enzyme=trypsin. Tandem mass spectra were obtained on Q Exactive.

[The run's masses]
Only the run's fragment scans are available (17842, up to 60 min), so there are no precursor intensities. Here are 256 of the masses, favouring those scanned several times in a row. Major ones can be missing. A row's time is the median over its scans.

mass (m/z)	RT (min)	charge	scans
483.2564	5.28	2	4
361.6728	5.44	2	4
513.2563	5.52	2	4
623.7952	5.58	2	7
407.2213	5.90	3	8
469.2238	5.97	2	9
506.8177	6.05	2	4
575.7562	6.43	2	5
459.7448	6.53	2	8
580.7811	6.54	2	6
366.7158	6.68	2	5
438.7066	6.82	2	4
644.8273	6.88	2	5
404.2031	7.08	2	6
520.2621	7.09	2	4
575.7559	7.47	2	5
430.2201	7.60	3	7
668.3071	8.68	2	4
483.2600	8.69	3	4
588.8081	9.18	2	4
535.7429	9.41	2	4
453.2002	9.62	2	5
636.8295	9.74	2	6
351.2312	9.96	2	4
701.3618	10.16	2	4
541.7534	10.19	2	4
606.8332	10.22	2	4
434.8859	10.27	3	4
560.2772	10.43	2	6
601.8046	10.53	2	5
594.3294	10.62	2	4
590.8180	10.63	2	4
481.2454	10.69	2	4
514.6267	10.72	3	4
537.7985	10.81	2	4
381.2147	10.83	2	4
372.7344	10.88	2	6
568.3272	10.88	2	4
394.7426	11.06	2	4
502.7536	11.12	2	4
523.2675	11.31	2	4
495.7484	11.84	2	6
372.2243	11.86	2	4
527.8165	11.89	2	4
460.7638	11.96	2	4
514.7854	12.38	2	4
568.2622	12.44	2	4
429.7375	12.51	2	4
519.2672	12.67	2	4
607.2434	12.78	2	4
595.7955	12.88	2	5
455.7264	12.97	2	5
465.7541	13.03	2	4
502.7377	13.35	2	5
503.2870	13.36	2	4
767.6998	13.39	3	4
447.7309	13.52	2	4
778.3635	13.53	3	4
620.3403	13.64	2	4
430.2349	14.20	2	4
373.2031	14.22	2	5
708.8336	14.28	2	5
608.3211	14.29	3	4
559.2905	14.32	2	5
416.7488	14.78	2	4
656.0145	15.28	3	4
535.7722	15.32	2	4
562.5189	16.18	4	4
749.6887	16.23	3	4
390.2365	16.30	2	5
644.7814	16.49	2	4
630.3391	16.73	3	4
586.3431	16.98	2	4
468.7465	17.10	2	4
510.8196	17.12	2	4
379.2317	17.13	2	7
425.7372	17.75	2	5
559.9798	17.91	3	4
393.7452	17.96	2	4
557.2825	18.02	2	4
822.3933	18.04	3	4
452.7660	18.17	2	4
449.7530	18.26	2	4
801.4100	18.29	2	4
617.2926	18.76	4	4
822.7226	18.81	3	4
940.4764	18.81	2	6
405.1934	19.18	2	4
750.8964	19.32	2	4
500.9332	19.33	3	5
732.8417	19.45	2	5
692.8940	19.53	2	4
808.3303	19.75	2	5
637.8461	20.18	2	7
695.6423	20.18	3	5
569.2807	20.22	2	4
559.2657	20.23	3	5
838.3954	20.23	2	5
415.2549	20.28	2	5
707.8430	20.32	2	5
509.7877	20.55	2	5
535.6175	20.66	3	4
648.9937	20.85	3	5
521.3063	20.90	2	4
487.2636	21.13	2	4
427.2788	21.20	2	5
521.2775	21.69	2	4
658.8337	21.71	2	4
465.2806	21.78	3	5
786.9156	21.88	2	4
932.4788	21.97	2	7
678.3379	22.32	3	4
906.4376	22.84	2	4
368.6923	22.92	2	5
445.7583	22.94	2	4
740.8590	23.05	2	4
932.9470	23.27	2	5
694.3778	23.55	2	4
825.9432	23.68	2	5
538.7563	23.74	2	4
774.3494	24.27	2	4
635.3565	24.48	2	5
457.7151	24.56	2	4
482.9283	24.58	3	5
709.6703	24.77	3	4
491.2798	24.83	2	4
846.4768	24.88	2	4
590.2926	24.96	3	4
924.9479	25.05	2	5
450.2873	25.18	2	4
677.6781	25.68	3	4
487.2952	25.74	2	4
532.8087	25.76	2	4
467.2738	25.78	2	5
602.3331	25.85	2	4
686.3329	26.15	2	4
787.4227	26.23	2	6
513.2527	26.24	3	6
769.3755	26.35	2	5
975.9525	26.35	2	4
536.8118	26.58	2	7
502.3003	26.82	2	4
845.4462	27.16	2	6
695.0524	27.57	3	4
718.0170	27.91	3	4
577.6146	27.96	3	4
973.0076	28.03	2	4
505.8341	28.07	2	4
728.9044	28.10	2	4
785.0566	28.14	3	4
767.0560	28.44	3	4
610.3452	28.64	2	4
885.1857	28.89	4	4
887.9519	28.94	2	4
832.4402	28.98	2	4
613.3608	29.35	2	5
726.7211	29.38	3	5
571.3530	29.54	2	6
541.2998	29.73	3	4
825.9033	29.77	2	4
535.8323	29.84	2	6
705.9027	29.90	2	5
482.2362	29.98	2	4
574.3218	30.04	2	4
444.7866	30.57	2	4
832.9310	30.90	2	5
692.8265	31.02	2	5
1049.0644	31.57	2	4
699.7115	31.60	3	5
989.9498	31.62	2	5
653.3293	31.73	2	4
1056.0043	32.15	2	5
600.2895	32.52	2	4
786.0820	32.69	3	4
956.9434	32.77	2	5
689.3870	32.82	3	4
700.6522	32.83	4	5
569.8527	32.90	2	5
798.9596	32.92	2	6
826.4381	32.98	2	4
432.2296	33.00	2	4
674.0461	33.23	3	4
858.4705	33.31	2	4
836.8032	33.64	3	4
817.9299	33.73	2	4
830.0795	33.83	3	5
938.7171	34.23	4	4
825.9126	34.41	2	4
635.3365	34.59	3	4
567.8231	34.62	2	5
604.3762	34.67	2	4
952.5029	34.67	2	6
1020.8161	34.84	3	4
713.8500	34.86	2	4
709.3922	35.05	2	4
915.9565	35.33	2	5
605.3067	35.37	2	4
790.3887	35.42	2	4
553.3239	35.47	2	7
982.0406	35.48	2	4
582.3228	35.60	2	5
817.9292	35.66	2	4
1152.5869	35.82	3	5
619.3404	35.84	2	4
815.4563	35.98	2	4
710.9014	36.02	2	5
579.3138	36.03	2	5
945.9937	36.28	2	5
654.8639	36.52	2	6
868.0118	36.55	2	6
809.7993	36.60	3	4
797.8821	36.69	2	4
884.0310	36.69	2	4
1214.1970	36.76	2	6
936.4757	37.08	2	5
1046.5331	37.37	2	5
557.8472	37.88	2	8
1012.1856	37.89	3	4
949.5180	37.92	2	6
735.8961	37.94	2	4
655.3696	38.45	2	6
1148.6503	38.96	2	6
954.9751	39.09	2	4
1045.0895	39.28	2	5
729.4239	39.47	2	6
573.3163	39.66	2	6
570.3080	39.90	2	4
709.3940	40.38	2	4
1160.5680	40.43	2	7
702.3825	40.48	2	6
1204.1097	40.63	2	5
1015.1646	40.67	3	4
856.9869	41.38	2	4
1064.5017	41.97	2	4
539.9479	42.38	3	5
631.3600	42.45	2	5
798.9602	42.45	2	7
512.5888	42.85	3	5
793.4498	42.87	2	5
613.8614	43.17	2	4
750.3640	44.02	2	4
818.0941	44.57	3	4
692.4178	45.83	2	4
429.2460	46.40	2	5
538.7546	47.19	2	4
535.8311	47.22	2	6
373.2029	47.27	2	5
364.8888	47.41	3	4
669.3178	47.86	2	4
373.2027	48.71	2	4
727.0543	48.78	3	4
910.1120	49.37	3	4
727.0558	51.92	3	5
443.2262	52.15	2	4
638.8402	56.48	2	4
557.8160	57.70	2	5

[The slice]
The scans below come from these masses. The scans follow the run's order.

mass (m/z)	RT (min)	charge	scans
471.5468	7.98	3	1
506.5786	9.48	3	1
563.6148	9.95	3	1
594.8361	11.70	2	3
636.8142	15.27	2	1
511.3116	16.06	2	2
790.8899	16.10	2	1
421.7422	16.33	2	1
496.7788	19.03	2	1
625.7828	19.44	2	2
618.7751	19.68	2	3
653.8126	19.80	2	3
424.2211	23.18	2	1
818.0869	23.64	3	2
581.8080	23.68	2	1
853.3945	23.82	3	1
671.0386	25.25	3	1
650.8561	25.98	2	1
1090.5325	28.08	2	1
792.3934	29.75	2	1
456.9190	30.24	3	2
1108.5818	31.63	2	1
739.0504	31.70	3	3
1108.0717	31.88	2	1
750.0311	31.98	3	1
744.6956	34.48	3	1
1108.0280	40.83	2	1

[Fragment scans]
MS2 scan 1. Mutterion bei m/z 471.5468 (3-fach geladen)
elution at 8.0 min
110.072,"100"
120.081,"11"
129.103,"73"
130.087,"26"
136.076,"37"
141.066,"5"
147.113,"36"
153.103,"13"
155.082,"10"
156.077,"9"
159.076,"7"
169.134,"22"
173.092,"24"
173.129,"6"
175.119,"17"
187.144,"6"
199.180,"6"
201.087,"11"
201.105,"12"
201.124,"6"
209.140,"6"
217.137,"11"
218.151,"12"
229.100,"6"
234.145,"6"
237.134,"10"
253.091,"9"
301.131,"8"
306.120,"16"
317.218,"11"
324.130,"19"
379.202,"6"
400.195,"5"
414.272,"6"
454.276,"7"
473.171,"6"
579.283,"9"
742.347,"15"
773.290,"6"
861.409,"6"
Matched peaks: 147.11 y1 | 218.15 y2 | 317.22 y3 | 454.28 y4 | 861.41 y7 | 324.13 b3 | 129.10 y1-H2O | 130.09 y1-NH3 | 201.12 y2-NH3 | 306.12 b3-H2O | 159.08 a2 | 201.11 internal PM-CO | 209.14 internal HV-CO | 229.10 internal PM | 237.13 internal HV | 253.09 internal N[Deamidated]H | 301.13 internal YH | 400.20 internal YHV | 473.17 internal PMED | 773.29 internal PMEDYH | 110.07 imm. H | 136.08 imm. Y
Hits: {"AN[Deamidated]HPMEDYHVAK": "good, 95%"}

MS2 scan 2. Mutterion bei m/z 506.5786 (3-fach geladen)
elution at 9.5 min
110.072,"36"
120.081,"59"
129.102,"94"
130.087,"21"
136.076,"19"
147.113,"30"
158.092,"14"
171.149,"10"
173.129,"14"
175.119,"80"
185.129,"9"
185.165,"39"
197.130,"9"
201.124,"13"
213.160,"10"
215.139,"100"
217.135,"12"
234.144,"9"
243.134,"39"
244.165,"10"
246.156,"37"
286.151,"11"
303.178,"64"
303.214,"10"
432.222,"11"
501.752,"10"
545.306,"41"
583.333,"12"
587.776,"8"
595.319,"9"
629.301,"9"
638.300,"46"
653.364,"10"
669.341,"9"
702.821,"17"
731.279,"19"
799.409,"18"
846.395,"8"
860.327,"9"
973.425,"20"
Matched peaks: 175.12 y1 | 303.18 y2 | 432.22 y3 | 545.31 y4 | 846.40 y7 | 501.75 y8²⁺ | 587.78 y10²⁺ | 638.30 y11²⁺ | 702.82 y12²⁺ | 243.13 b2 | 973.43 b9 | 158.09 y1-NH3 | 286.15 y2-NH3 | 629.30 y11-H2O²⁺ | 215.14 a2
Hits: {"LETGDREGDIEQR": "firm, 99%"}

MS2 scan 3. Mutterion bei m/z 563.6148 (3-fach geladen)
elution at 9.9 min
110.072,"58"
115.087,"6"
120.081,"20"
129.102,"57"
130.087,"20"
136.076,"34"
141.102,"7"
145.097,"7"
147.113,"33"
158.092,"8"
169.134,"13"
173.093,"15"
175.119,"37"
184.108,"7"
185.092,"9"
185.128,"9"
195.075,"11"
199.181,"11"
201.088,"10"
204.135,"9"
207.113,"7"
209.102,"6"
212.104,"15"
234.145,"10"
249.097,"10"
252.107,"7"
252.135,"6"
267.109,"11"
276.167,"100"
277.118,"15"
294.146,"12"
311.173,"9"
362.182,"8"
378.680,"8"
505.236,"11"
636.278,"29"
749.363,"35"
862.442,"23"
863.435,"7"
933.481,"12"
Matched peaks: 175.12 y1 | 276.17 y2 | 505.24 y4 | 636.28 y5 | 749.36 y6 | 862.44 y7 | 933.48 y8 | 212.10 b2 | 311.17 b3 | 378.68 b7²⁺ | 158.09 y1-NH3 | 195.08 b2-NH3 | 294.15 b3-NH3 | 184.11 a2 | 185.13 internal AL | 209.10 internal HA | 252.11 internal HN | 110.07 imm. H
Hits: {"NPVHNGHALLMNDTR": "firm, 99%"}

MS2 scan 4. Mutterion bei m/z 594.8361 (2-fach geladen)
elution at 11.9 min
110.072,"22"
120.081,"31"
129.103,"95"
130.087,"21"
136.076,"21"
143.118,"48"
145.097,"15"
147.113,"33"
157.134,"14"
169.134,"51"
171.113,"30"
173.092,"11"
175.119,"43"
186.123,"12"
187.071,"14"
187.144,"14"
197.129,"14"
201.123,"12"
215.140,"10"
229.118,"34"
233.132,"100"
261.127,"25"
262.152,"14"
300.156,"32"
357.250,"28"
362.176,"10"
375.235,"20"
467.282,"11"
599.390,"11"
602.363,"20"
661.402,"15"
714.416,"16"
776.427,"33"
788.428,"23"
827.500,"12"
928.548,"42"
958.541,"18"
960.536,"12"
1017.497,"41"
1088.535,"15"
Matched peaks: 147.11 y1 | 357.25 y3 | 599.39 y5 | 714.42 y6 | 827.50 y7 | 928.55 y8 | 261.13 b2 | 362.18 b3 | 129.10 y1-H2O | 130.09 y1-NH3 | 197.13 b2-CH4SO | 233.13 a2
Hits: {"M[Oxidation]ITIDNKPIK": "firm, 99%"}

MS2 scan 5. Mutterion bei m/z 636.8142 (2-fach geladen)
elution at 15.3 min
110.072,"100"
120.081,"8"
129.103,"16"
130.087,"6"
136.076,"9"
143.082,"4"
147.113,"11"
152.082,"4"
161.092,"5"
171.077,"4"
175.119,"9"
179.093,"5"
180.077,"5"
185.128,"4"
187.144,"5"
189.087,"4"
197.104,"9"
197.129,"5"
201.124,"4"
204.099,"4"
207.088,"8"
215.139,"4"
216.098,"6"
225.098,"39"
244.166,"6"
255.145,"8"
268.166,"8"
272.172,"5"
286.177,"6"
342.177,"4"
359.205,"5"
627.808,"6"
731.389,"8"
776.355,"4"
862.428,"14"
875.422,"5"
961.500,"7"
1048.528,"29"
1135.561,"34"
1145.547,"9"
Matched peaks: 175.12 y1 | 272.17 y2 | 359.21 y3 | 731.39 y6 | 862.43 y7 | 961.50 y8 | 1048.53 y9 | 1135.56 y10 | 225.10 b2 | 255.15 y2-NH3 | 342.18 y3-NH3 | 207.09 b2-H2O | 197.10 a2 | 627.81 p-H2O²⁺ | 201.12 internal LS | 110.07 imm. H
Hits: {"HSSVMC[Carbamidomethyl]VLSPR": "firm, 99%"}

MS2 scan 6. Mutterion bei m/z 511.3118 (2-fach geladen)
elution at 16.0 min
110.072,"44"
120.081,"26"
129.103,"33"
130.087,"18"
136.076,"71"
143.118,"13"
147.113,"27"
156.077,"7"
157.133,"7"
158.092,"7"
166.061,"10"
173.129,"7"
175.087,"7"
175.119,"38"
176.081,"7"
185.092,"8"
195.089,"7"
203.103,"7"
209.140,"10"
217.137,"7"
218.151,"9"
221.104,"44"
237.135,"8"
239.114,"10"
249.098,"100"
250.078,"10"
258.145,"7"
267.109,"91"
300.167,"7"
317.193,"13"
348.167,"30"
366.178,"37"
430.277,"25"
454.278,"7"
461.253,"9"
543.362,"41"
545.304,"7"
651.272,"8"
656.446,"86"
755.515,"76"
Matched peaks: 175.12 y1 | 317.19 y3 | 430.28 y4 | 543.36 y5 | 656.45 y6 | 755.52 y7 | 267.11 b2 | 366.18 b3 | 158.09 y1-NH3 | 300.17 y3-NH3 | 249.10 b2-H2O | 348.17 b3-H2O | 461.25 b4-H2O | 239.11 a2 | 209.14 internal HV-CO | 237.14 internal HV | 110.07 imm. H
Hits: {"EHVLLLAAR": "firm, 99%"}

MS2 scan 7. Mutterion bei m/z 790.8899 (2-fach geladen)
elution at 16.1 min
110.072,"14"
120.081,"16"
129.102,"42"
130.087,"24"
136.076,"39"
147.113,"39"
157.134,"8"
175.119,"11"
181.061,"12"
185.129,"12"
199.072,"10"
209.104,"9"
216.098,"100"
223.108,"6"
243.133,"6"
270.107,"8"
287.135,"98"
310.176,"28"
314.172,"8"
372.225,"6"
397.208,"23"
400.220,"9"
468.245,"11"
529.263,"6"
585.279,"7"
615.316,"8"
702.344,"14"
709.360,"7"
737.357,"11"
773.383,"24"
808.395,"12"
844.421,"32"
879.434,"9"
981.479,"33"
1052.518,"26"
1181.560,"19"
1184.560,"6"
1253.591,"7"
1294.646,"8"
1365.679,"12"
Matched peaks: 147.11 y1 | 310.18 y2 | 397.21 y3 | 468.25 y4 | 615.32 y5 | 702.34 y6 | 773.38 y7 | 844.42 y8 | 981.48 y9 | 1052.52 y10 | 1181.56 y11 | 1294.65 y12 | 1365.68 y13 | 216.10 b2 | 287.14 b3 | 400.22 b4 | 529.26 b5 | 737.36 b7 | 808.40 b8 | 879.43 b9 | 1184.56 b12 | 129.10 y1-H2O | 130.09 y1-NH3 | 199.07 b2-NH3 | 270.11 b3-NH3 | 1253.59 b13-H2O | 372.23 a4 | 709.36 a7 | 157.13 internal AL-CO | 185.13 internal AL | 209.10 internal AH | 243.13 internal LE | 314.17 internal ALE | 110.07 imm. H | 120.08 imm. F | 136.08 imm. Y
Hits: {"SQALEAHAASFASYK": "firm, 99%"}

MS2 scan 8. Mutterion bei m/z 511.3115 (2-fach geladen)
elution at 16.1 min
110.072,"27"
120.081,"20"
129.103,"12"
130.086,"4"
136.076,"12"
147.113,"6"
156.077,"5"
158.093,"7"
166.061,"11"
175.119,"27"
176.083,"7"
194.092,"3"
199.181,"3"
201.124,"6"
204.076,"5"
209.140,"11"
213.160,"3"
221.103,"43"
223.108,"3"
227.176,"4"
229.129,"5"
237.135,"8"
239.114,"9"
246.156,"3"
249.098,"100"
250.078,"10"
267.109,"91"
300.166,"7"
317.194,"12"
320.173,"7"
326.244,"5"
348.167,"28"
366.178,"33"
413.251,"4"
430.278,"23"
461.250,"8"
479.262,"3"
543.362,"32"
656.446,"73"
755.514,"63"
The same precursor as scan 6 and at about the same time. Recurring here: scan 6's b2, b3, y1, y3, y4, y5, y6 and y7.
Matched peaks: 175.12 y1 | 246.16 y2 | 317.19 y3 | 430.28 y4 | 543.36 y5 | 656.45 y6 | 755.51 y7 | 267.11 b2 | 366.18 b3 | 479.26 b4 | 158.09 y1-NH3 | 229.13 y2-NH3 | 300.17 y3-NH3 | 413.25 y4-NH3 | 249.10 b2-H2O | 348.17 b3-H2O | 461.25 b4-H2O | 239.11 a2 | 199.18 internal LL-CO | 209.14 internal HV-CO | 213.16 internal VL | 227.18 internal LL | 237.14 internal HV | 326.24 internal VLL | 110.07 imm. H
Hits: {"EHVLLLAAR": "firm, 99%"}

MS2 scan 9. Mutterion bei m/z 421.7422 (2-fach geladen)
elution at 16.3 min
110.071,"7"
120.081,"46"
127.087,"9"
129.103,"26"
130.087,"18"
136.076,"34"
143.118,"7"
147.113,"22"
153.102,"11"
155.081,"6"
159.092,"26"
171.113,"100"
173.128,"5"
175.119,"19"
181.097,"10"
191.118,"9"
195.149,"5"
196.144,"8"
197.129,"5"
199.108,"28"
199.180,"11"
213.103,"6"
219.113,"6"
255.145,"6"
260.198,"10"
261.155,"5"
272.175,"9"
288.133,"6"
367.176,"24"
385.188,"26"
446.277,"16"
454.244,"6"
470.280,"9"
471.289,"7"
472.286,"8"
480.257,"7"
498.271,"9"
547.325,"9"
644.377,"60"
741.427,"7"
Matched peaks: 147.11 y1 | 260.20 y2 | 446.28 y3 | 547.33 y4 | 644.38 y5 | 741.43 y6 | 199.11 b2 | 129.10 y1-H2O | 130.09 y1-NH3 | 181.10 b2-H2O | 171.11 a2 | 288.13 internal TW | 367.18 internal PTW-H2O | 385.19 internal PTW | 498.27 internal PTWL | 159.09 imm. W
Hits: {"TPPTWLK": "firm, 99%"}

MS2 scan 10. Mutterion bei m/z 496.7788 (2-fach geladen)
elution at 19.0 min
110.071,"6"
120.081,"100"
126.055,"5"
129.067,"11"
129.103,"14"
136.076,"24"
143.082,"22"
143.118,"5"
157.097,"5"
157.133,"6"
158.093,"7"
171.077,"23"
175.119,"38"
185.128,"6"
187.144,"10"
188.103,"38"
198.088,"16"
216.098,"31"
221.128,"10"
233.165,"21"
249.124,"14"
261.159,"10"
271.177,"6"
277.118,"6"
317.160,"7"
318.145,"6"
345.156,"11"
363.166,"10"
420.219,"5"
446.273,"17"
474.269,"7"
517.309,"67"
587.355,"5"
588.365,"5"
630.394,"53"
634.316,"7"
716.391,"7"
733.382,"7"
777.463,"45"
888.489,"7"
Matched peaks: 175.12 y1 | 446.27 y4 | 517.31 y5 | 630.39 y6 | 777.46 y7 | 216.10 b2 | 363.17 b3 | 634.32 b6 | 158.09 y1-NH3 | 271.18 y2-NH3 | 198.09 b2-H2O | 345.16 b3-H2O | 188.10 a2 | 157.13 internal LA-CO | 185.13 internal LA | 221.13 internal TF-CO | 233.17 internal FL-CO | 249.12 internal TF | 261.16 internal FL | 120.08 imm. F
Hits: {"NTFLASAIR": "firm, 99%"}

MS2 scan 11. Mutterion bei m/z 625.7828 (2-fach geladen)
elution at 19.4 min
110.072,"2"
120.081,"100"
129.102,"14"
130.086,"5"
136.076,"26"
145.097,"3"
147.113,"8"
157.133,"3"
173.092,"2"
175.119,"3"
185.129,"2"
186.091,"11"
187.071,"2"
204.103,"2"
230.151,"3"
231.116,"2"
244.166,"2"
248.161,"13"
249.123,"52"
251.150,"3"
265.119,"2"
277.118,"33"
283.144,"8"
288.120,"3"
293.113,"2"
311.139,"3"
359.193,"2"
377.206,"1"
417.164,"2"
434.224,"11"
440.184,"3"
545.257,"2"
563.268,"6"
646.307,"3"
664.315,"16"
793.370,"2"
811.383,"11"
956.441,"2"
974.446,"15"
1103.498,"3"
Matched peaks: none
Hits: unassigned

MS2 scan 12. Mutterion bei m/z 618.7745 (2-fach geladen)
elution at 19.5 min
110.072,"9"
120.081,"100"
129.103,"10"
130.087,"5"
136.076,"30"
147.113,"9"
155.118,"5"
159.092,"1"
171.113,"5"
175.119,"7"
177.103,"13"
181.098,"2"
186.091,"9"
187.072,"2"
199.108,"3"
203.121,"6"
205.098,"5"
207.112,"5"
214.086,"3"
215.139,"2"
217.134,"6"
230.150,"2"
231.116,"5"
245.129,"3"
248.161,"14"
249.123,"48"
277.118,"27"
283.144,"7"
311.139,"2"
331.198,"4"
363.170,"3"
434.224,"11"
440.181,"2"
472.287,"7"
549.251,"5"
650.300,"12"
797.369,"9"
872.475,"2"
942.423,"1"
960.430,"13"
Matched peaks: 147.11 y1 | 248.16 y2 | 549.25 y5 | 650.30 y6 | 797.37 y7 | 960.43 y8 | 277.12 b2 | 440.18 b3 | 129.10 y1-H2O | 130.09 y1-NH3 | 230.15 y2-H2O | 942.42 y8-H2O | 249.12 a2 | 187.07 internal EG | 283.14 internal YF-CO | 311.14 internal YF | 120.08 imm. F | 136.08 imm. Y
Hits: {"FEYFTEGDTK": "firm, 99%"}

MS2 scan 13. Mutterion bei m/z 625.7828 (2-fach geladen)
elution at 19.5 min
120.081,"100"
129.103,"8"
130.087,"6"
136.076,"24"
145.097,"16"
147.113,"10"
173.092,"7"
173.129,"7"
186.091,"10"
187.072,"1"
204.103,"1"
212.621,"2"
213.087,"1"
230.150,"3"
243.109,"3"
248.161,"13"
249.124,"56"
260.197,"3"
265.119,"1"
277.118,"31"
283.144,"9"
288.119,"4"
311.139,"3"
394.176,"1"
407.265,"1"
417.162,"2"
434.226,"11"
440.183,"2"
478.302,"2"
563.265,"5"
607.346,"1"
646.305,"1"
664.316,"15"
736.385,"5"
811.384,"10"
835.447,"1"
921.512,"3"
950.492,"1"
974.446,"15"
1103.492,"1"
Matched peaks: none
Hits: no peptide assigned

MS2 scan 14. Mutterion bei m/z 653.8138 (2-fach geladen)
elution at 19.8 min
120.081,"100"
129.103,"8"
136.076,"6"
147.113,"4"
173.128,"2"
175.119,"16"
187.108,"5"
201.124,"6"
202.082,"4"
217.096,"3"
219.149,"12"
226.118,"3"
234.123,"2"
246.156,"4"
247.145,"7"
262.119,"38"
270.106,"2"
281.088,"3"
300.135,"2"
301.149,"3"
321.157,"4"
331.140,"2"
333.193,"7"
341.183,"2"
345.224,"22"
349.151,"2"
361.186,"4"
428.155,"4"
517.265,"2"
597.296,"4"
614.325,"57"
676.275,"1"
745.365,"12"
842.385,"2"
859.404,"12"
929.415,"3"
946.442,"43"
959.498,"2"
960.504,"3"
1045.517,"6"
Matched peaks: 175.12 y1 | 246.16 y2 | 345.22 y3 | 614.33 y6 | 745.37 y7 | 859.40 y8 | 946.44 y9 | 1045.52 y10 | 262.12 b3 | 361.19 b4 | 597.30 y6-NH3 | 842.39 y8-NH3 | 929.42 y9-NH3 | 676.28 b7-NH3 | 234.12 a3 | 333.19 a4 | 187.11 internal VS | 202.08 internal SN | 219.15 internal FV-CO | 247.15 internal FV | 270.11 internal PGD | 301.15 internal VSN | 120.08 imm. F
Hits: {"GGFVSNMPGDVAR": "firm, 99%"}

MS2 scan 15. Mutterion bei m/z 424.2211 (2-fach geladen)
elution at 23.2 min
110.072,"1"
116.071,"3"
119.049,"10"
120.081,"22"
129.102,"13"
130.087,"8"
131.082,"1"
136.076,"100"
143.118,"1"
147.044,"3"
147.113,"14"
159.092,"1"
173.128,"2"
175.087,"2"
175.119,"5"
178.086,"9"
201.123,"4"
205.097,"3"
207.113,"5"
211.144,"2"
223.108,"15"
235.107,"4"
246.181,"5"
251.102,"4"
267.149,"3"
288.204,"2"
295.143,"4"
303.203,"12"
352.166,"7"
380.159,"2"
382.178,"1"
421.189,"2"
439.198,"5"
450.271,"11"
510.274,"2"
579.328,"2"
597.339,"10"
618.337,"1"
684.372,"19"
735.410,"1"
Matched peaks: 147.11 y1 | 246.18 y2 | 303.20 y3 | 450.27 y4 | 597.34 y5 | 684.37 y6 | 251.10 b2 | 129.10 y1-H2O | 130.09 y1-NH3 | 380.16 b3-H2O | 223.11 a2 | 205.10 internal FG | 207.11 internal SF-CO | 235.11 internal SF | 267.15 internal FF-CO | 295.14 internal FF | 352.17 internal FFG | 382.18 internal SFF | 439.20 internal SFFG | 120.08 imm. F | 136.08 imm. Y
Hits: {"YSFFGVK": "firm, 99%"}

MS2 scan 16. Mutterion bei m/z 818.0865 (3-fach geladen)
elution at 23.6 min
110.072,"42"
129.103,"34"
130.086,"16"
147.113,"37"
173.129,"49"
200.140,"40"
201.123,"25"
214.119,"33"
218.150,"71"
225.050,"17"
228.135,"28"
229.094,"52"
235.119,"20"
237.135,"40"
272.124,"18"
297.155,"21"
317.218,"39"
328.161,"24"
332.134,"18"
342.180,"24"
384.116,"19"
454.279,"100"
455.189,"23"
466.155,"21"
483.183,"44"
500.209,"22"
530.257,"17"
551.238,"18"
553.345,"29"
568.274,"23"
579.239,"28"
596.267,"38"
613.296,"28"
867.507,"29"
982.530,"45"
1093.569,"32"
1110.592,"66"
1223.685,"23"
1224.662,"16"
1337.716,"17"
Matched peaks: 147.11 y1 | 218.15 y2 | 317.22 y3 | 454.28 y4 | 553.35 y5 | 867.51 y8 | 982.53 y9 | 1110.59 y10 | 1223.69 y11 | 1337.72 y12 | 272.12 b3 | 500.21 b5 | 613.30 b6 | 129.10 y1-H2O | 130.09 y1-NH3 | 200.14 y2-H2O | 201.12 y2-NH3 | 1093.57 y10-NH3 | 483.18 b5-NH3 | 596.27 b6-NH3 | 214.12 internal VN | 228.14 internal NI | 229.09 internal NN | 237.14 internal VH | 328.16 internal VNN | 342.18 internal NNI | 110.07 imm. H
Hits: {"GDVNNISIGSGTNIQDNSLVHVAK": "firm, 99%"}

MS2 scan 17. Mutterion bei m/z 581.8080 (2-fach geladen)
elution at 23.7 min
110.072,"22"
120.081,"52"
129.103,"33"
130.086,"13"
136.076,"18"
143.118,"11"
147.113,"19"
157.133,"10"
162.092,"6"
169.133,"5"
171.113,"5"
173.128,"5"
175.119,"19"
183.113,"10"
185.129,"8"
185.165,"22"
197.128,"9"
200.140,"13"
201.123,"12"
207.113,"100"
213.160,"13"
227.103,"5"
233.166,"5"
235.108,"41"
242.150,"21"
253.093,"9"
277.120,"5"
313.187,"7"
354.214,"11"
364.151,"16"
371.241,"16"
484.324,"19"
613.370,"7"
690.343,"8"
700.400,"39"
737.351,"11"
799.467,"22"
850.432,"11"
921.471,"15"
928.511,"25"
Matched peaks: 175.12 y1 | 371.24 y3 | 484.32 y4 | 613.37 y5 | 700.40 y6 | 799.47 y7 | 928.51 y8 | 235.11 b2 | 364.15 b3 | 354.21 y3-NH3 | 207.11 a2 | 169.13 internal PV-CO | 197.13 internal PV | 277.12 internal FE | 120.08 imm. F
Hits: {"SFEVSELPVR": "firm, 99%"}

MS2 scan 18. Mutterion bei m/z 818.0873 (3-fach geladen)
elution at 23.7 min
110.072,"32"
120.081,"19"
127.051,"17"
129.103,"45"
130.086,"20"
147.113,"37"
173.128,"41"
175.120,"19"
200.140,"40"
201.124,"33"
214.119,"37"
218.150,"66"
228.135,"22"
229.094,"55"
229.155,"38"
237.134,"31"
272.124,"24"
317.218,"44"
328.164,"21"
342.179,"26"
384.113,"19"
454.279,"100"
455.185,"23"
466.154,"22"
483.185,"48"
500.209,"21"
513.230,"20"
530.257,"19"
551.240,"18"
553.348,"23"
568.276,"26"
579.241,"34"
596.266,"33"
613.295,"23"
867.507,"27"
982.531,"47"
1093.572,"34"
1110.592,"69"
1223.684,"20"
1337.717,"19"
Same precursor as scan 16 and at about the same time. Recurring here: scan 16's y3, y4, y5, y8, y9, y10, y11 and y12.
Matched peaks: 147.11 y1 | 218.15 y2 | 317.22 y3 | 454.28 y4 | 553.35 y5 | 867.51 y8 | 982.53 y9 | 1110.59 y10 | 1223.68 y11 | 1337.72 y12 | 272.12 b3 | 500.21 b5 | 613.30 b6 | 129.10 y1-H2O | 130.09 y1-NH3 | 200.14 y2-H2O | 201.12 y2-NH3 | 1093.57 y10-NH3 | 483.19 b5-NH3 | 596.27 b6-NH3 | 214.12 internal VN | 228.14 internal NI | 229.09 internal NN | 237.13 internal VH | 328.16 internal VNN | 342.18 internal NNI | 110.07 imm. H
Hits: {"GDVNNISIGSGTNIQDNSLVHVAK": "firm, 99%"}

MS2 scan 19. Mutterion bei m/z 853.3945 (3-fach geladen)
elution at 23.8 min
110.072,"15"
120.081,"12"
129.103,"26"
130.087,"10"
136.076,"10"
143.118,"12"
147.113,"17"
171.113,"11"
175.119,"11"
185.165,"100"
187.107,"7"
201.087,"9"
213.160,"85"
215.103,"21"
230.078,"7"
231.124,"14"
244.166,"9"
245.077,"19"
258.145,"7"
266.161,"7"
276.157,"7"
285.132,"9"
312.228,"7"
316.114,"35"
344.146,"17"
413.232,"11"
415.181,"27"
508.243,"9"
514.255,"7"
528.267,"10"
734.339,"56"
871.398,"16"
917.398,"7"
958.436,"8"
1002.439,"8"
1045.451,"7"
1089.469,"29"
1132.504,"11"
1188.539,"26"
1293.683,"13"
Matched peaks: none
Hits: unidentified

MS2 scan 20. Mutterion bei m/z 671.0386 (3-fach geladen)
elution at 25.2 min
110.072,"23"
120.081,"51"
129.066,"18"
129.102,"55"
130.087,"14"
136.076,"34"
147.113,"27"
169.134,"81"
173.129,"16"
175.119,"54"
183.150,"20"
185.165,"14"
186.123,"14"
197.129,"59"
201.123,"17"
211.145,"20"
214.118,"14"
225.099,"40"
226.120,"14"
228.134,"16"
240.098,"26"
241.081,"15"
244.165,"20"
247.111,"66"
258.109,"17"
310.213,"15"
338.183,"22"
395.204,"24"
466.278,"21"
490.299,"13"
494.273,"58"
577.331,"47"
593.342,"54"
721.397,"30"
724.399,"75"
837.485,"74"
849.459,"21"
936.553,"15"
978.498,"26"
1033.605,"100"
Matched peaks: 490.30 y4 | 577.33 y5 | 724.40 y6 | 837.49 y7 | 936.55 y8 | 1033.61 y9 | 225.10 b2 | 338.18 b3 | 395.20 b4 | 494.27 b5 | 593.34 b6 | 721.40 b7 | 849.46 b8 | 978.50 b9 | 186.12 y3-H2O²⁺ | 466.28 a5 | 169.13 internal PV-CO | 173.13 internal TV-CO | 197.13 internal PV | 201.12 internal TV | 228.13 internal VQ | 240.10 internal QE-H2O | 258.11 internal QE | 310.21 internal PVI | 110.07 imm. H | 120.08 imm. F
Hits: {"SHLGVVQQEPVIFSTTVR[Methyl]": "speculative, 25%"}

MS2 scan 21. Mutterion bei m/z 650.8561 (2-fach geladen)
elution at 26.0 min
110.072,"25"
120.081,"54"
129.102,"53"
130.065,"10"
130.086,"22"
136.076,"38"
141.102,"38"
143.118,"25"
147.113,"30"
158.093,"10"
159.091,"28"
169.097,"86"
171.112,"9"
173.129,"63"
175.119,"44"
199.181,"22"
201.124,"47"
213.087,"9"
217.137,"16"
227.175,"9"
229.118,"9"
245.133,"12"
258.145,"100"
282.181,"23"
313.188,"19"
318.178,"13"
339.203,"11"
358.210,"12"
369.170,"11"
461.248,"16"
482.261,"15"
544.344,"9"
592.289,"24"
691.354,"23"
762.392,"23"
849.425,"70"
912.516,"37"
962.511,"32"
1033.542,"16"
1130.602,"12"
Matched peaks: 175.12 y1 | 461.25 y4 | 592.29 y5 | 691.35 y6 | 762.39 y7 | 849.43 y8 | 962.51 y9 | 1033.54 y10 | 1130.60 y11 | 171.11 b2 | 339.20 b4 | 158.09 y1-NH3 | 143.12 a2 | 258.15 internal SAV | 282.18 internal IPA
Hits: {"GIPAISAVMGTQR": "firm, 99%"}

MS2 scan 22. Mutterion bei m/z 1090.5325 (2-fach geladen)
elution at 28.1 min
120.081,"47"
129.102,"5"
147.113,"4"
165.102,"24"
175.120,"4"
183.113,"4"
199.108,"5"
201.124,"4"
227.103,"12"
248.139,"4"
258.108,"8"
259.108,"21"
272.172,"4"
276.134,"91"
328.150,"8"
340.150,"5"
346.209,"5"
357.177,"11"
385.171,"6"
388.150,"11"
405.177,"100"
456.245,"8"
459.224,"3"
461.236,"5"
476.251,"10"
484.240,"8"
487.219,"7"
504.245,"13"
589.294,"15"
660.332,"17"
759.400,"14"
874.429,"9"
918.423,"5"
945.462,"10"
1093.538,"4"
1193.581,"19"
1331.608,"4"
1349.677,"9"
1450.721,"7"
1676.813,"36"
Matched peaks: none
Hits: unassigned

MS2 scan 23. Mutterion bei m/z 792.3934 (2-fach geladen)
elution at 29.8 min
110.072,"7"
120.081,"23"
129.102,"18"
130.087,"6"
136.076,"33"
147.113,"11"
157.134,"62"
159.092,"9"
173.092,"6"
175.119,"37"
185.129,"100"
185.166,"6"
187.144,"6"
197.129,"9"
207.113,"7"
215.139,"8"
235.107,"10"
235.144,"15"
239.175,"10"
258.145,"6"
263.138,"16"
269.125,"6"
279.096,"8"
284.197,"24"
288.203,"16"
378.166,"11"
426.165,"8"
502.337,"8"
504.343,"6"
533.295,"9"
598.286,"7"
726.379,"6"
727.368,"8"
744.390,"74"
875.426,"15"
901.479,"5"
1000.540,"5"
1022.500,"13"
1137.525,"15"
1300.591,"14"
Matched peaks: 147.11 y1 | 533.30 y5 | 744.39 y7 | 875.43 y8 | 1022.50 y9 | 1137.53 y10 | 1300.59 y11 | 185.13 b2 | 284.20 b3 | 129.10 y1-H2O | 130.09 y1-NH3 | 258.15 y2-H2O | 726.38 y7-H2O | 727.37 y7-NH3 | 157.13 a2 | 235.14 internal VY-CO | 263.14 internal VY | 269.13 internal PNG | 279.10 internal YD | 378.17 internal VYD | 426.17 internal YDF | 598.29 internal PNGSLE | 120.08 imm. F | 136.08 imm. Y
Hits: {"ALVYDFMPNGSLEK": "firm, 99%"}

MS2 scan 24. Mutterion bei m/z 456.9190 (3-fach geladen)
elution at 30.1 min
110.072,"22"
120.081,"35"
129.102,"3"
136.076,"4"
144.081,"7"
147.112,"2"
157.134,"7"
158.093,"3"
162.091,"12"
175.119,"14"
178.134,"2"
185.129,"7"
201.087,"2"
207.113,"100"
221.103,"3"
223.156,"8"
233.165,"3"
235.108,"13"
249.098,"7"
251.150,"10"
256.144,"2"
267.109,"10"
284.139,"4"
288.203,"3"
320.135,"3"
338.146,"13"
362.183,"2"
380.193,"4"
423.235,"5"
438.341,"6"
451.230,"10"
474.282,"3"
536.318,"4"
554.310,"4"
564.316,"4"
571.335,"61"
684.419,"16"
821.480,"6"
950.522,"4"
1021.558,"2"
Matched peaks: 175.12 y1 | 288.20 y2 | 474.28 y3 | 571.34 y4 | 684.42 y5 | 821.48 y6 | 950.52 y7 | 1021.56 y8 | 235.11 b2 | 158.09 y1-NH3 | 554.31 y4-NH3 | 207.11 a2 | 157.13 internal LA-CO | 185.13 internal LA | 201.09 internal AE | 223.16 internal HL-CO | 249.10 internal EH-H2O | 251.15 internal HL | 256.14 internal PW-CO | 267.11 internal EH | 284.14 internal PW | 320.14 internal AEH-H2O | 338.15 internal AEH | 362.18 internal EHL-H2O | 380.19 internal EHL | 451.23 internal LAEH | 110.07 imm. H | 120.08 imm. F
Hits: {"SFLAEHLPWLR": "firm, 99%"}

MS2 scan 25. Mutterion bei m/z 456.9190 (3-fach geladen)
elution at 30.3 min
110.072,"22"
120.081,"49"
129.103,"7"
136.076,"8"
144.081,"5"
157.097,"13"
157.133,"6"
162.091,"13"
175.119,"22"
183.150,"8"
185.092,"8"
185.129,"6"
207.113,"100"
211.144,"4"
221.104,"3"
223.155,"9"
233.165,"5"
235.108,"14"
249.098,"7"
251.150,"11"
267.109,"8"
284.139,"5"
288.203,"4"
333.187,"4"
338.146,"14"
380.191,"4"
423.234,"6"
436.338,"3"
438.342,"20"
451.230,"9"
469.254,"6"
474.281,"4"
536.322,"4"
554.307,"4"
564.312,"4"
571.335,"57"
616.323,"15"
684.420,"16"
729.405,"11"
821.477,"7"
The same precursor as scan 24 and at about the same time. Recurring here: scan 24's b2, y1, y2, y3, y4, y5 and y6.
Matched peaks: 175.12 y1 | 288.20 y2 | 474.28 y3 | 571.34 y4 | 684.42 y5 | 821.48 y6 | 235.11 b2 | 554.31 y4-NH3 | 207.11 a2 | 157.13 internal LA-CO | 183.15 internal LP-CO | 185.13 internal LA | 211.14 internal LP | 223.16 internal HL-CO | 249.10 internal EH-H2O | 251.15 internal HL | 267.11 internal EH | 284.14 internal PW | 338.15 internal AEH | 380.19 internal EHL | 451.23 internal LAEH | 110.07 imm. H | 120.08 imm. F
Hits: {"SFLAEHLPWLR": "firm, 99%"}

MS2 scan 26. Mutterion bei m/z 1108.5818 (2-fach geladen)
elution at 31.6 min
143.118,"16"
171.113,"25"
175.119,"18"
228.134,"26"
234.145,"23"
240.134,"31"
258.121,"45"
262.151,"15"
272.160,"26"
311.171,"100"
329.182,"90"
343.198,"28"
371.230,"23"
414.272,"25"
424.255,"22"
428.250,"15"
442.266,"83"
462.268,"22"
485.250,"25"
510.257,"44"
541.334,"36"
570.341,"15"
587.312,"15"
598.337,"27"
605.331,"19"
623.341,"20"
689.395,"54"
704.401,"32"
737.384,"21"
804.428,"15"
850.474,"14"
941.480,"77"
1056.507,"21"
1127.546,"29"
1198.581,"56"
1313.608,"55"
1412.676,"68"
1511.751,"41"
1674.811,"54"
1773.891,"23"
Matched peaks: 175.12 y1 | 262.15 y2 | 462.27 y4 | 689.40 y6 | 804.43 y7 | 941.48 y8 | 1056.51 y9 | 1127.55 y10 | 1198.58 y11 | 1313.61 y12 | 1412.68 y13 | 1511.75 y14 | 1674.81 y15 | 1773.89 y16 | 171.11 b2 | 329.18 b4 | 442.27 b5 | 541.33 b6 | 704.40 b7 | 240.13 b3-H2O | 311.17 b4-H2O | 424.26 b5-H2O | 143.12 a2 | 414.27 a5 | 228.13 internal NI | 272.16 internal SAI | 371.23 internal VSAI | 428.25 internal NISI
Hits: {"AVSAIVYVVDAADHDNISISR at M+1": "good, 90%"}

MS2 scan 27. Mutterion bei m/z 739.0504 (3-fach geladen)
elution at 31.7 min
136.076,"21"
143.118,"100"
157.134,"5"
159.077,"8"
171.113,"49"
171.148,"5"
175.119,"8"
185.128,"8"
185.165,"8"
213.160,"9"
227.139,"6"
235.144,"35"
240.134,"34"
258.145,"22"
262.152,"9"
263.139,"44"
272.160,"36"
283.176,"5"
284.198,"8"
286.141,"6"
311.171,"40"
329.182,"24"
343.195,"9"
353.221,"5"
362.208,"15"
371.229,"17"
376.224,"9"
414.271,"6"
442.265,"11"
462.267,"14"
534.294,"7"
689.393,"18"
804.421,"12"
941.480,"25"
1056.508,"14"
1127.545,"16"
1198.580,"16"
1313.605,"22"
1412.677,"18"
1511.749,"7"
Matched peaks: 175.12 y1 | 262.15 y2 | 462.27 y4 | 689.39 y6 | 804.42 y7 | 941.48 y8 | 1056.51 y9 | 1127.55 y10 | 1198.58 y11 | 1313.61 y12 | 1412.68 y13 | 1511.75 y14 | 171.11 b2 | 258.15 b3 | 329.18 b4 | 442.27 b5 | 240.13 b3-H2O | 311.17 b4-H2O | 143.12 a2 | 414.27 a5 | 157.13 internal AI-CO | 159.08 internal SA | 185.13 internal AI | 185.17 internal IV-CO | 213.16 internal IV | 235.14 internal VY-CO | 263.14 internal VY | 272.16 internal SAI | 284.20 internal AIV | 286.14 internal VDA | 362.21 internal VYV | 371.23 internal VSAI | 376.22 internal IVY | 136.08 imm. Y
Hits: {"AVSAIVYVVDAADHDNISISR": "firm, 99%"}

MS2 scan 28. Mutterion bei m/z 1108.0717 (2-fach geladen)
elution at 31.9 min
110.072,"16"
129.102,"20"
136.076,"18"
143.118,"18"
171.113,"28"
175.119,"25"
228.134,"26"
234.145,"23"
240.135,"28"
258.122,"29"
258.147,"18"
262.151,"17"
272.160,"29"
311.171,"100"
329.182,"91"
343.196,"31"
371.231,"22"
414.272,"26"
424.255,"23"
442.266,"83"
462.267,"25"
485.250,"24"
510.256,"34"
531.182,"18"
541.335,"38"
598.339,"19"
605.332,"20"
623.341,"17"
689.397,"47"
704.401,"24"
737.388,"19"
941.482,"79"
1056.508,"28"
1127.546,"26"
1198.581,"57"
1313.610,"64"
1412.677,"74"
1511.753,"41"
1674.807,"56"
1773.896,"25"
The same neutral mass as scan 27, in a different charge state and at about the same time. Recurring here: scan 27's y6, y8, y9, y10, y11, y12, y13 and y14.
Matched peaks: 175.12 y1 | 262.15 y2 | 462.27 y4 | 689.40 y6 | 941.48 y8 | 1056.51 y9 | 1127.55 y10 | 1198.58 y11 | 1313.61 y12 | 1412.68 y13 | 1511.75 y14 | 1674.81 y15 | 171.11 b2 | 258.15 b3 | 329.18 b4 | 442.27 b5 | 541.34 b6 | 704.40 b7 | 240.14 b3-H2O | 311.17 b4-H2O | 424.26 b5-H2O | 143.12 a2 | 414.27 a5 | 228.13 internal NI | 272.16 internal SAI | 371.23 internal VSAI | 110.07 imm. H | 136.08 imm. Y
Hits: {"AVSAIVYVVDAADHDNISISR": "firm, 99%"}

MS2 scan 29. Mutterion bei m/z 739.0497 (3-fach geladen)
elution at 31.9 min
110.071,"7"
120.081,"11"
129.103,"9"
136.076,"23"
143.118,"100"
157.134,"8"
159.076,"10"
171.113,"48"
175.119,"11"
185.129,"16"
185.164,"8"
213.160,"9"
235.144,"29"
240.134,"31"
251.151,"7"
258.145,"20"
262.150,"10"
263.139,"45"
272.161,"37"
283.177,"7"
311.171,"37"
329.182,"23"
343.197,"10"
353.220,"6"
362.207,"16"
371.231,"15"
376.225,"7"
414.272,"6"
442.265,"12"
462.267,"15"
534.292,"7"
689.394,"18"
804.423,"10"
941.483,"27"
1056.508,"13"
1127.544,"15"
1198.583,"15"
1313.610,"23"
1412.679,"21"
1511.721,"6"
Same neutral mass as scan 28, at another charge and at about the same time. Recurring here: that scan's y4, y6, y8, y9, y10, y11, y12 and y13.
Matched peaks: 175.12 y1 | 262.15 y2 | 462.27 y4 | 689.39 y6 | 804.42 y7 | 941.48 y8 | 1056.51 y9 | 1127.54 y10 | 1198.58 y11 | 1313.61 y12 | 1412.68 y13 | 171.11 b2 | 258.15 b3 | 329.18 b4 | 442.27 b5 | 240.13 b3-H2O | 311.17 b4-H2O | 143.12 a2 | 414.27 a5 | 157.13 internal AI-CO | 159.08 internal SA | 185.13 internal AI | 185.16 internal IV-CO | 213.16 internal IV | 235.14 internal VY-CO | 263.14 internal VY | 272.16 internal SAI | 362.21 internal VYV | 371.23 internal VSAI | 376.23 internal IVY | 110.07 imm. H | 136.08 imm. Y
Hits: {"AVSAIVYVVDAADHDNISISR": "firm, 99%"}

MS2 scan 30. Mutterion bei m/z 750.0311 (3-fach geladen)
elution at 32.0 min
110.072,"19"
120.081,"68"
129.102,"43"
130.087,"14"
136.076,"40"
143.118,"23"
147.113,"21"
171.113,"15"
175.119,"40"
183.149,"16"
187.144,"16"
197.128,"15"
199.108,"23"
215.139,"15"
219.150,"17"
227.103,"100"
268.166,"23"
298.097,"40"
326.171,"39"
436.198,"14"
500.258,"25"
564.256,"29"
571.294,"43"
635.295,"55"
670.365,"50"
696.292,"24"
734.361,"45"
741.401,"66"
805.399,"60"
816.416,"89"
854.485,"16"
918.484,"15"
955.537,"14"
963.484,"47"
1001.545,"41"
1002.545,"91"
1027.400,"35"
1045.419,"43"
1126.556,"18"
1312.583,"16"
Matched peaks: 175.12 y1 | 436.20 y3 | 564.26 y4 | 635.30 y5 | 734.36 y6 | 805.40 y7 | 918.48 y8 | 298.10 b2 | 696.29 b6 | 1045.42 b9 | 500.26 y4-CH4SO | 571.29 y5-CH4SO | 670.37 y6-CH4SO | 741.40 y7-CH4SO | 854.49 y8-CH4SO | 955.54 y9-CH4SO | 1312.58 b12-H2O | 268.17 internal PLG | 110.07 imm. H | 120.08 imm. F
Hits: {"C[Carbamidomethyl]HPLGMFDSIATLAVAQNM[Oxidation]R": "firm, 99%"}

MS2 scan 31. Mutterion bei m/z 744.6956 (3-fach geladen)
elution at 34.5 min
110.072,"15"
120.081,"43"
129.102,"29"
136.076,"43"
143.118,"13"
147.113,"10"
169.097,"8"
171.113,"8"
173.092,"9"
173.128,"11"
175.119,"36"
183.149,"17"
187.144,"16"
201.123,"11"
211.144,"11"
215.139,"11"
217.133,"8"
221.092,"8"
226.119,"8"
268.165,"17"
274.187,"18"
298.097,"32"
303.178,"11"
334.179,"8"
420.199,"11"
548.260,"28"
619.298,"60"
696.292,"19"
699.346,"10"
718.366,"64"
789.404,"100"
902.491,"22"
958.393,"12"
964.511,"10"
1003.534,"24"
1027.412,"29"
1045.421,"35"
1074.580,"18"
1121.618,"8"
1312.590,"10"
Against scan 30, this peptide measures about 16.01 Da lighter. Shared peaks include that scan's b2, b6, b9 and y1. Shifted by that mass: scan 30's y3 to 420.20, y4 to 548.26, y5 to 619.30, y6 to 718.37, y7 to 789.40.
Matched peaks: 175.12 y1 | 420.20 y3 | 548.26 y4 | 619.30 y5 | 718.37 y6 | 789.40 y7 | 902.49 y8 | 1003.53 y9 | 1074.58 y10 | 298.10 b2 | 696.29 b6 | 958.39 b8 | 1045.42 b9 | 1027.41 b9-H2O | 1312.59 b12-H2O | 143.12 internal LG-CO | 171.11 internal LG | 173.09 internal AT | 173.13 internal SI-CO | 183.15 internal PL-CO | 187.14 internal TL-CO | 201.12 internal SI | 211.14 internal PL | 215.14 internal TL | 268.17 internal PLG | 110.07 imm. H | 120.08 imm. F
Hits: {"C[Carbamidomethyl]HPLGMFDSIATLAVAQNMR": "firm, 99%"}

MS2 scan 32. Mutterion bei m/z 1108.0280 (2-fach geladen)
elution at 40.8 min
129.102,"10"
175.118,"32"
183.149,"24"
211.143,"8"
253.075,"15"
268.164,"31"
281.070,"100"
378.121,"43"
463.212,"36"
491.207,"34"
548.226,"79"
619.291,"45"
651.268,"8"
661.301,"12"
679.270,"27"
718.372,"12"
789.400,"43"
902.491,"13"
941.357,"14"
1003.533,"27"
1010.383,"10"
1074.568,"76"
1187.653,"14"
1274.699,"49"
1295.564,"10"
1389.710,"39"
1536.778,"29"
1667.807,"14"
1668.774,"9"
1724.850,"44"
Compared with scan 31, this peptide measures about 17.02 Da lighter. The peaks in common include that scan's y1, y5, y6, y7, y8, y9 and y10. Shifted by that mass: scan 31's b2 to 281.07, b6 to 679.27, b8 to 941.36.
Matched peaks: 175.12 y1 | 619.29 y5 | 718.37 y6 | 789.40 y7 | 902.49 y8 | 1003.53 y9 | 1074.57 y10 | 1187.65 y11 | 1274.70 y12 | 1389.71 y13 | 1536.78 y14 | 1724.85 y16 | 281.07 b2 | 378.12 b3 | 491.21 b4 | 548.23 b5 | 679.27 b6 | 941.36 b8 | 1667.81 b16 | 1010.38 b9-H2O | 1295.56 b12-H2O | 253.08 a2 | 463.21 a4 | 651.27 a6 | 183.15 internal PL-CO | 211.14 internal PL | 268.16 internal PLG | 661.30 internal PLGMFD
Hits: {"C[Pyro-carbamidomethyl]HPLGMFDSIATLAVAQNMR": "fair, 75%"}

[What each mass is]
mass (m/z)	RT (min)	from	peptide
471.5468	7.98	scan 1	AN[Deamidated]HPMEDYHVAK
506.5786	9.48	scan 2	LETGDREGDIEQR
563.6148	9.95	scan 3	NPVHNGHALLMNDTR
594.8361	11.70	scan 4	M[Oxidation]ITIDNKPIK
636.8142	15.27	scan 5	HSSVMC[Carbamidomethyl]VLSPR
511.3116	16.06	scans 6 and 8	EHVLLLAAR
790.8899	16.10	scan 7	SQALEAHAASFASYK
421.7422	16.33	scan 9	TPPTWLK
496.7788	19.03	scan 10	NTFLASAIR
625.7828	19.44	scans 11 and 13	not assigned
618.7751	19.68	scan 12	FEYFTEGDTK
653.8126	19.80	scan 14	GGFVSNMPGDVAR
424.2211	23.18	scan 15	YSFFGVK
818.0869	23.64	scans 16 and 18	GDVNNISIGSGTNIQDNSLVHVAK
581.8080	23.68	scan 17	SFEVSELPVR
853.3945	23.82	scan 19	not assigned
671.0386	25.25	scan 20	SHLGVVQQEPVIFSTTVR[Methyl] (only a guess)
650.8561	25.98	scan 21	GIPAISAVMGTQR
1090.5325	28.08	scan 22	not assigned
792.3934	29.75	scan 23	ALVYDFMPNGSLEK
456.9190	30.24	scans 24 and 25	SFLAEHLPWLR
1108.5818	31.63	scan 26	AVSAIVYVVDAADHDNISISR at M+1
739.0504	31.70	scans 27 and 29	AVSAIVYVVDAADHDNISISR
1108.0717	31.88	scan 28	AVSAIVYVVDAADHDNISISR
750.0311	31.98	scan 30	C[Carbamidomethyl]HPLGMFDSIATLAVAQNM[Oxidation]R
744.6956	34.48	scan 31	C[Carbamidomethyl]HPLGMFDSIATLAVAQNMR
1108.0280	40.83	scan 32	C[Pyro-carbamidomethyl]HPLGMFDSIATLAVAQNMR (uncertain)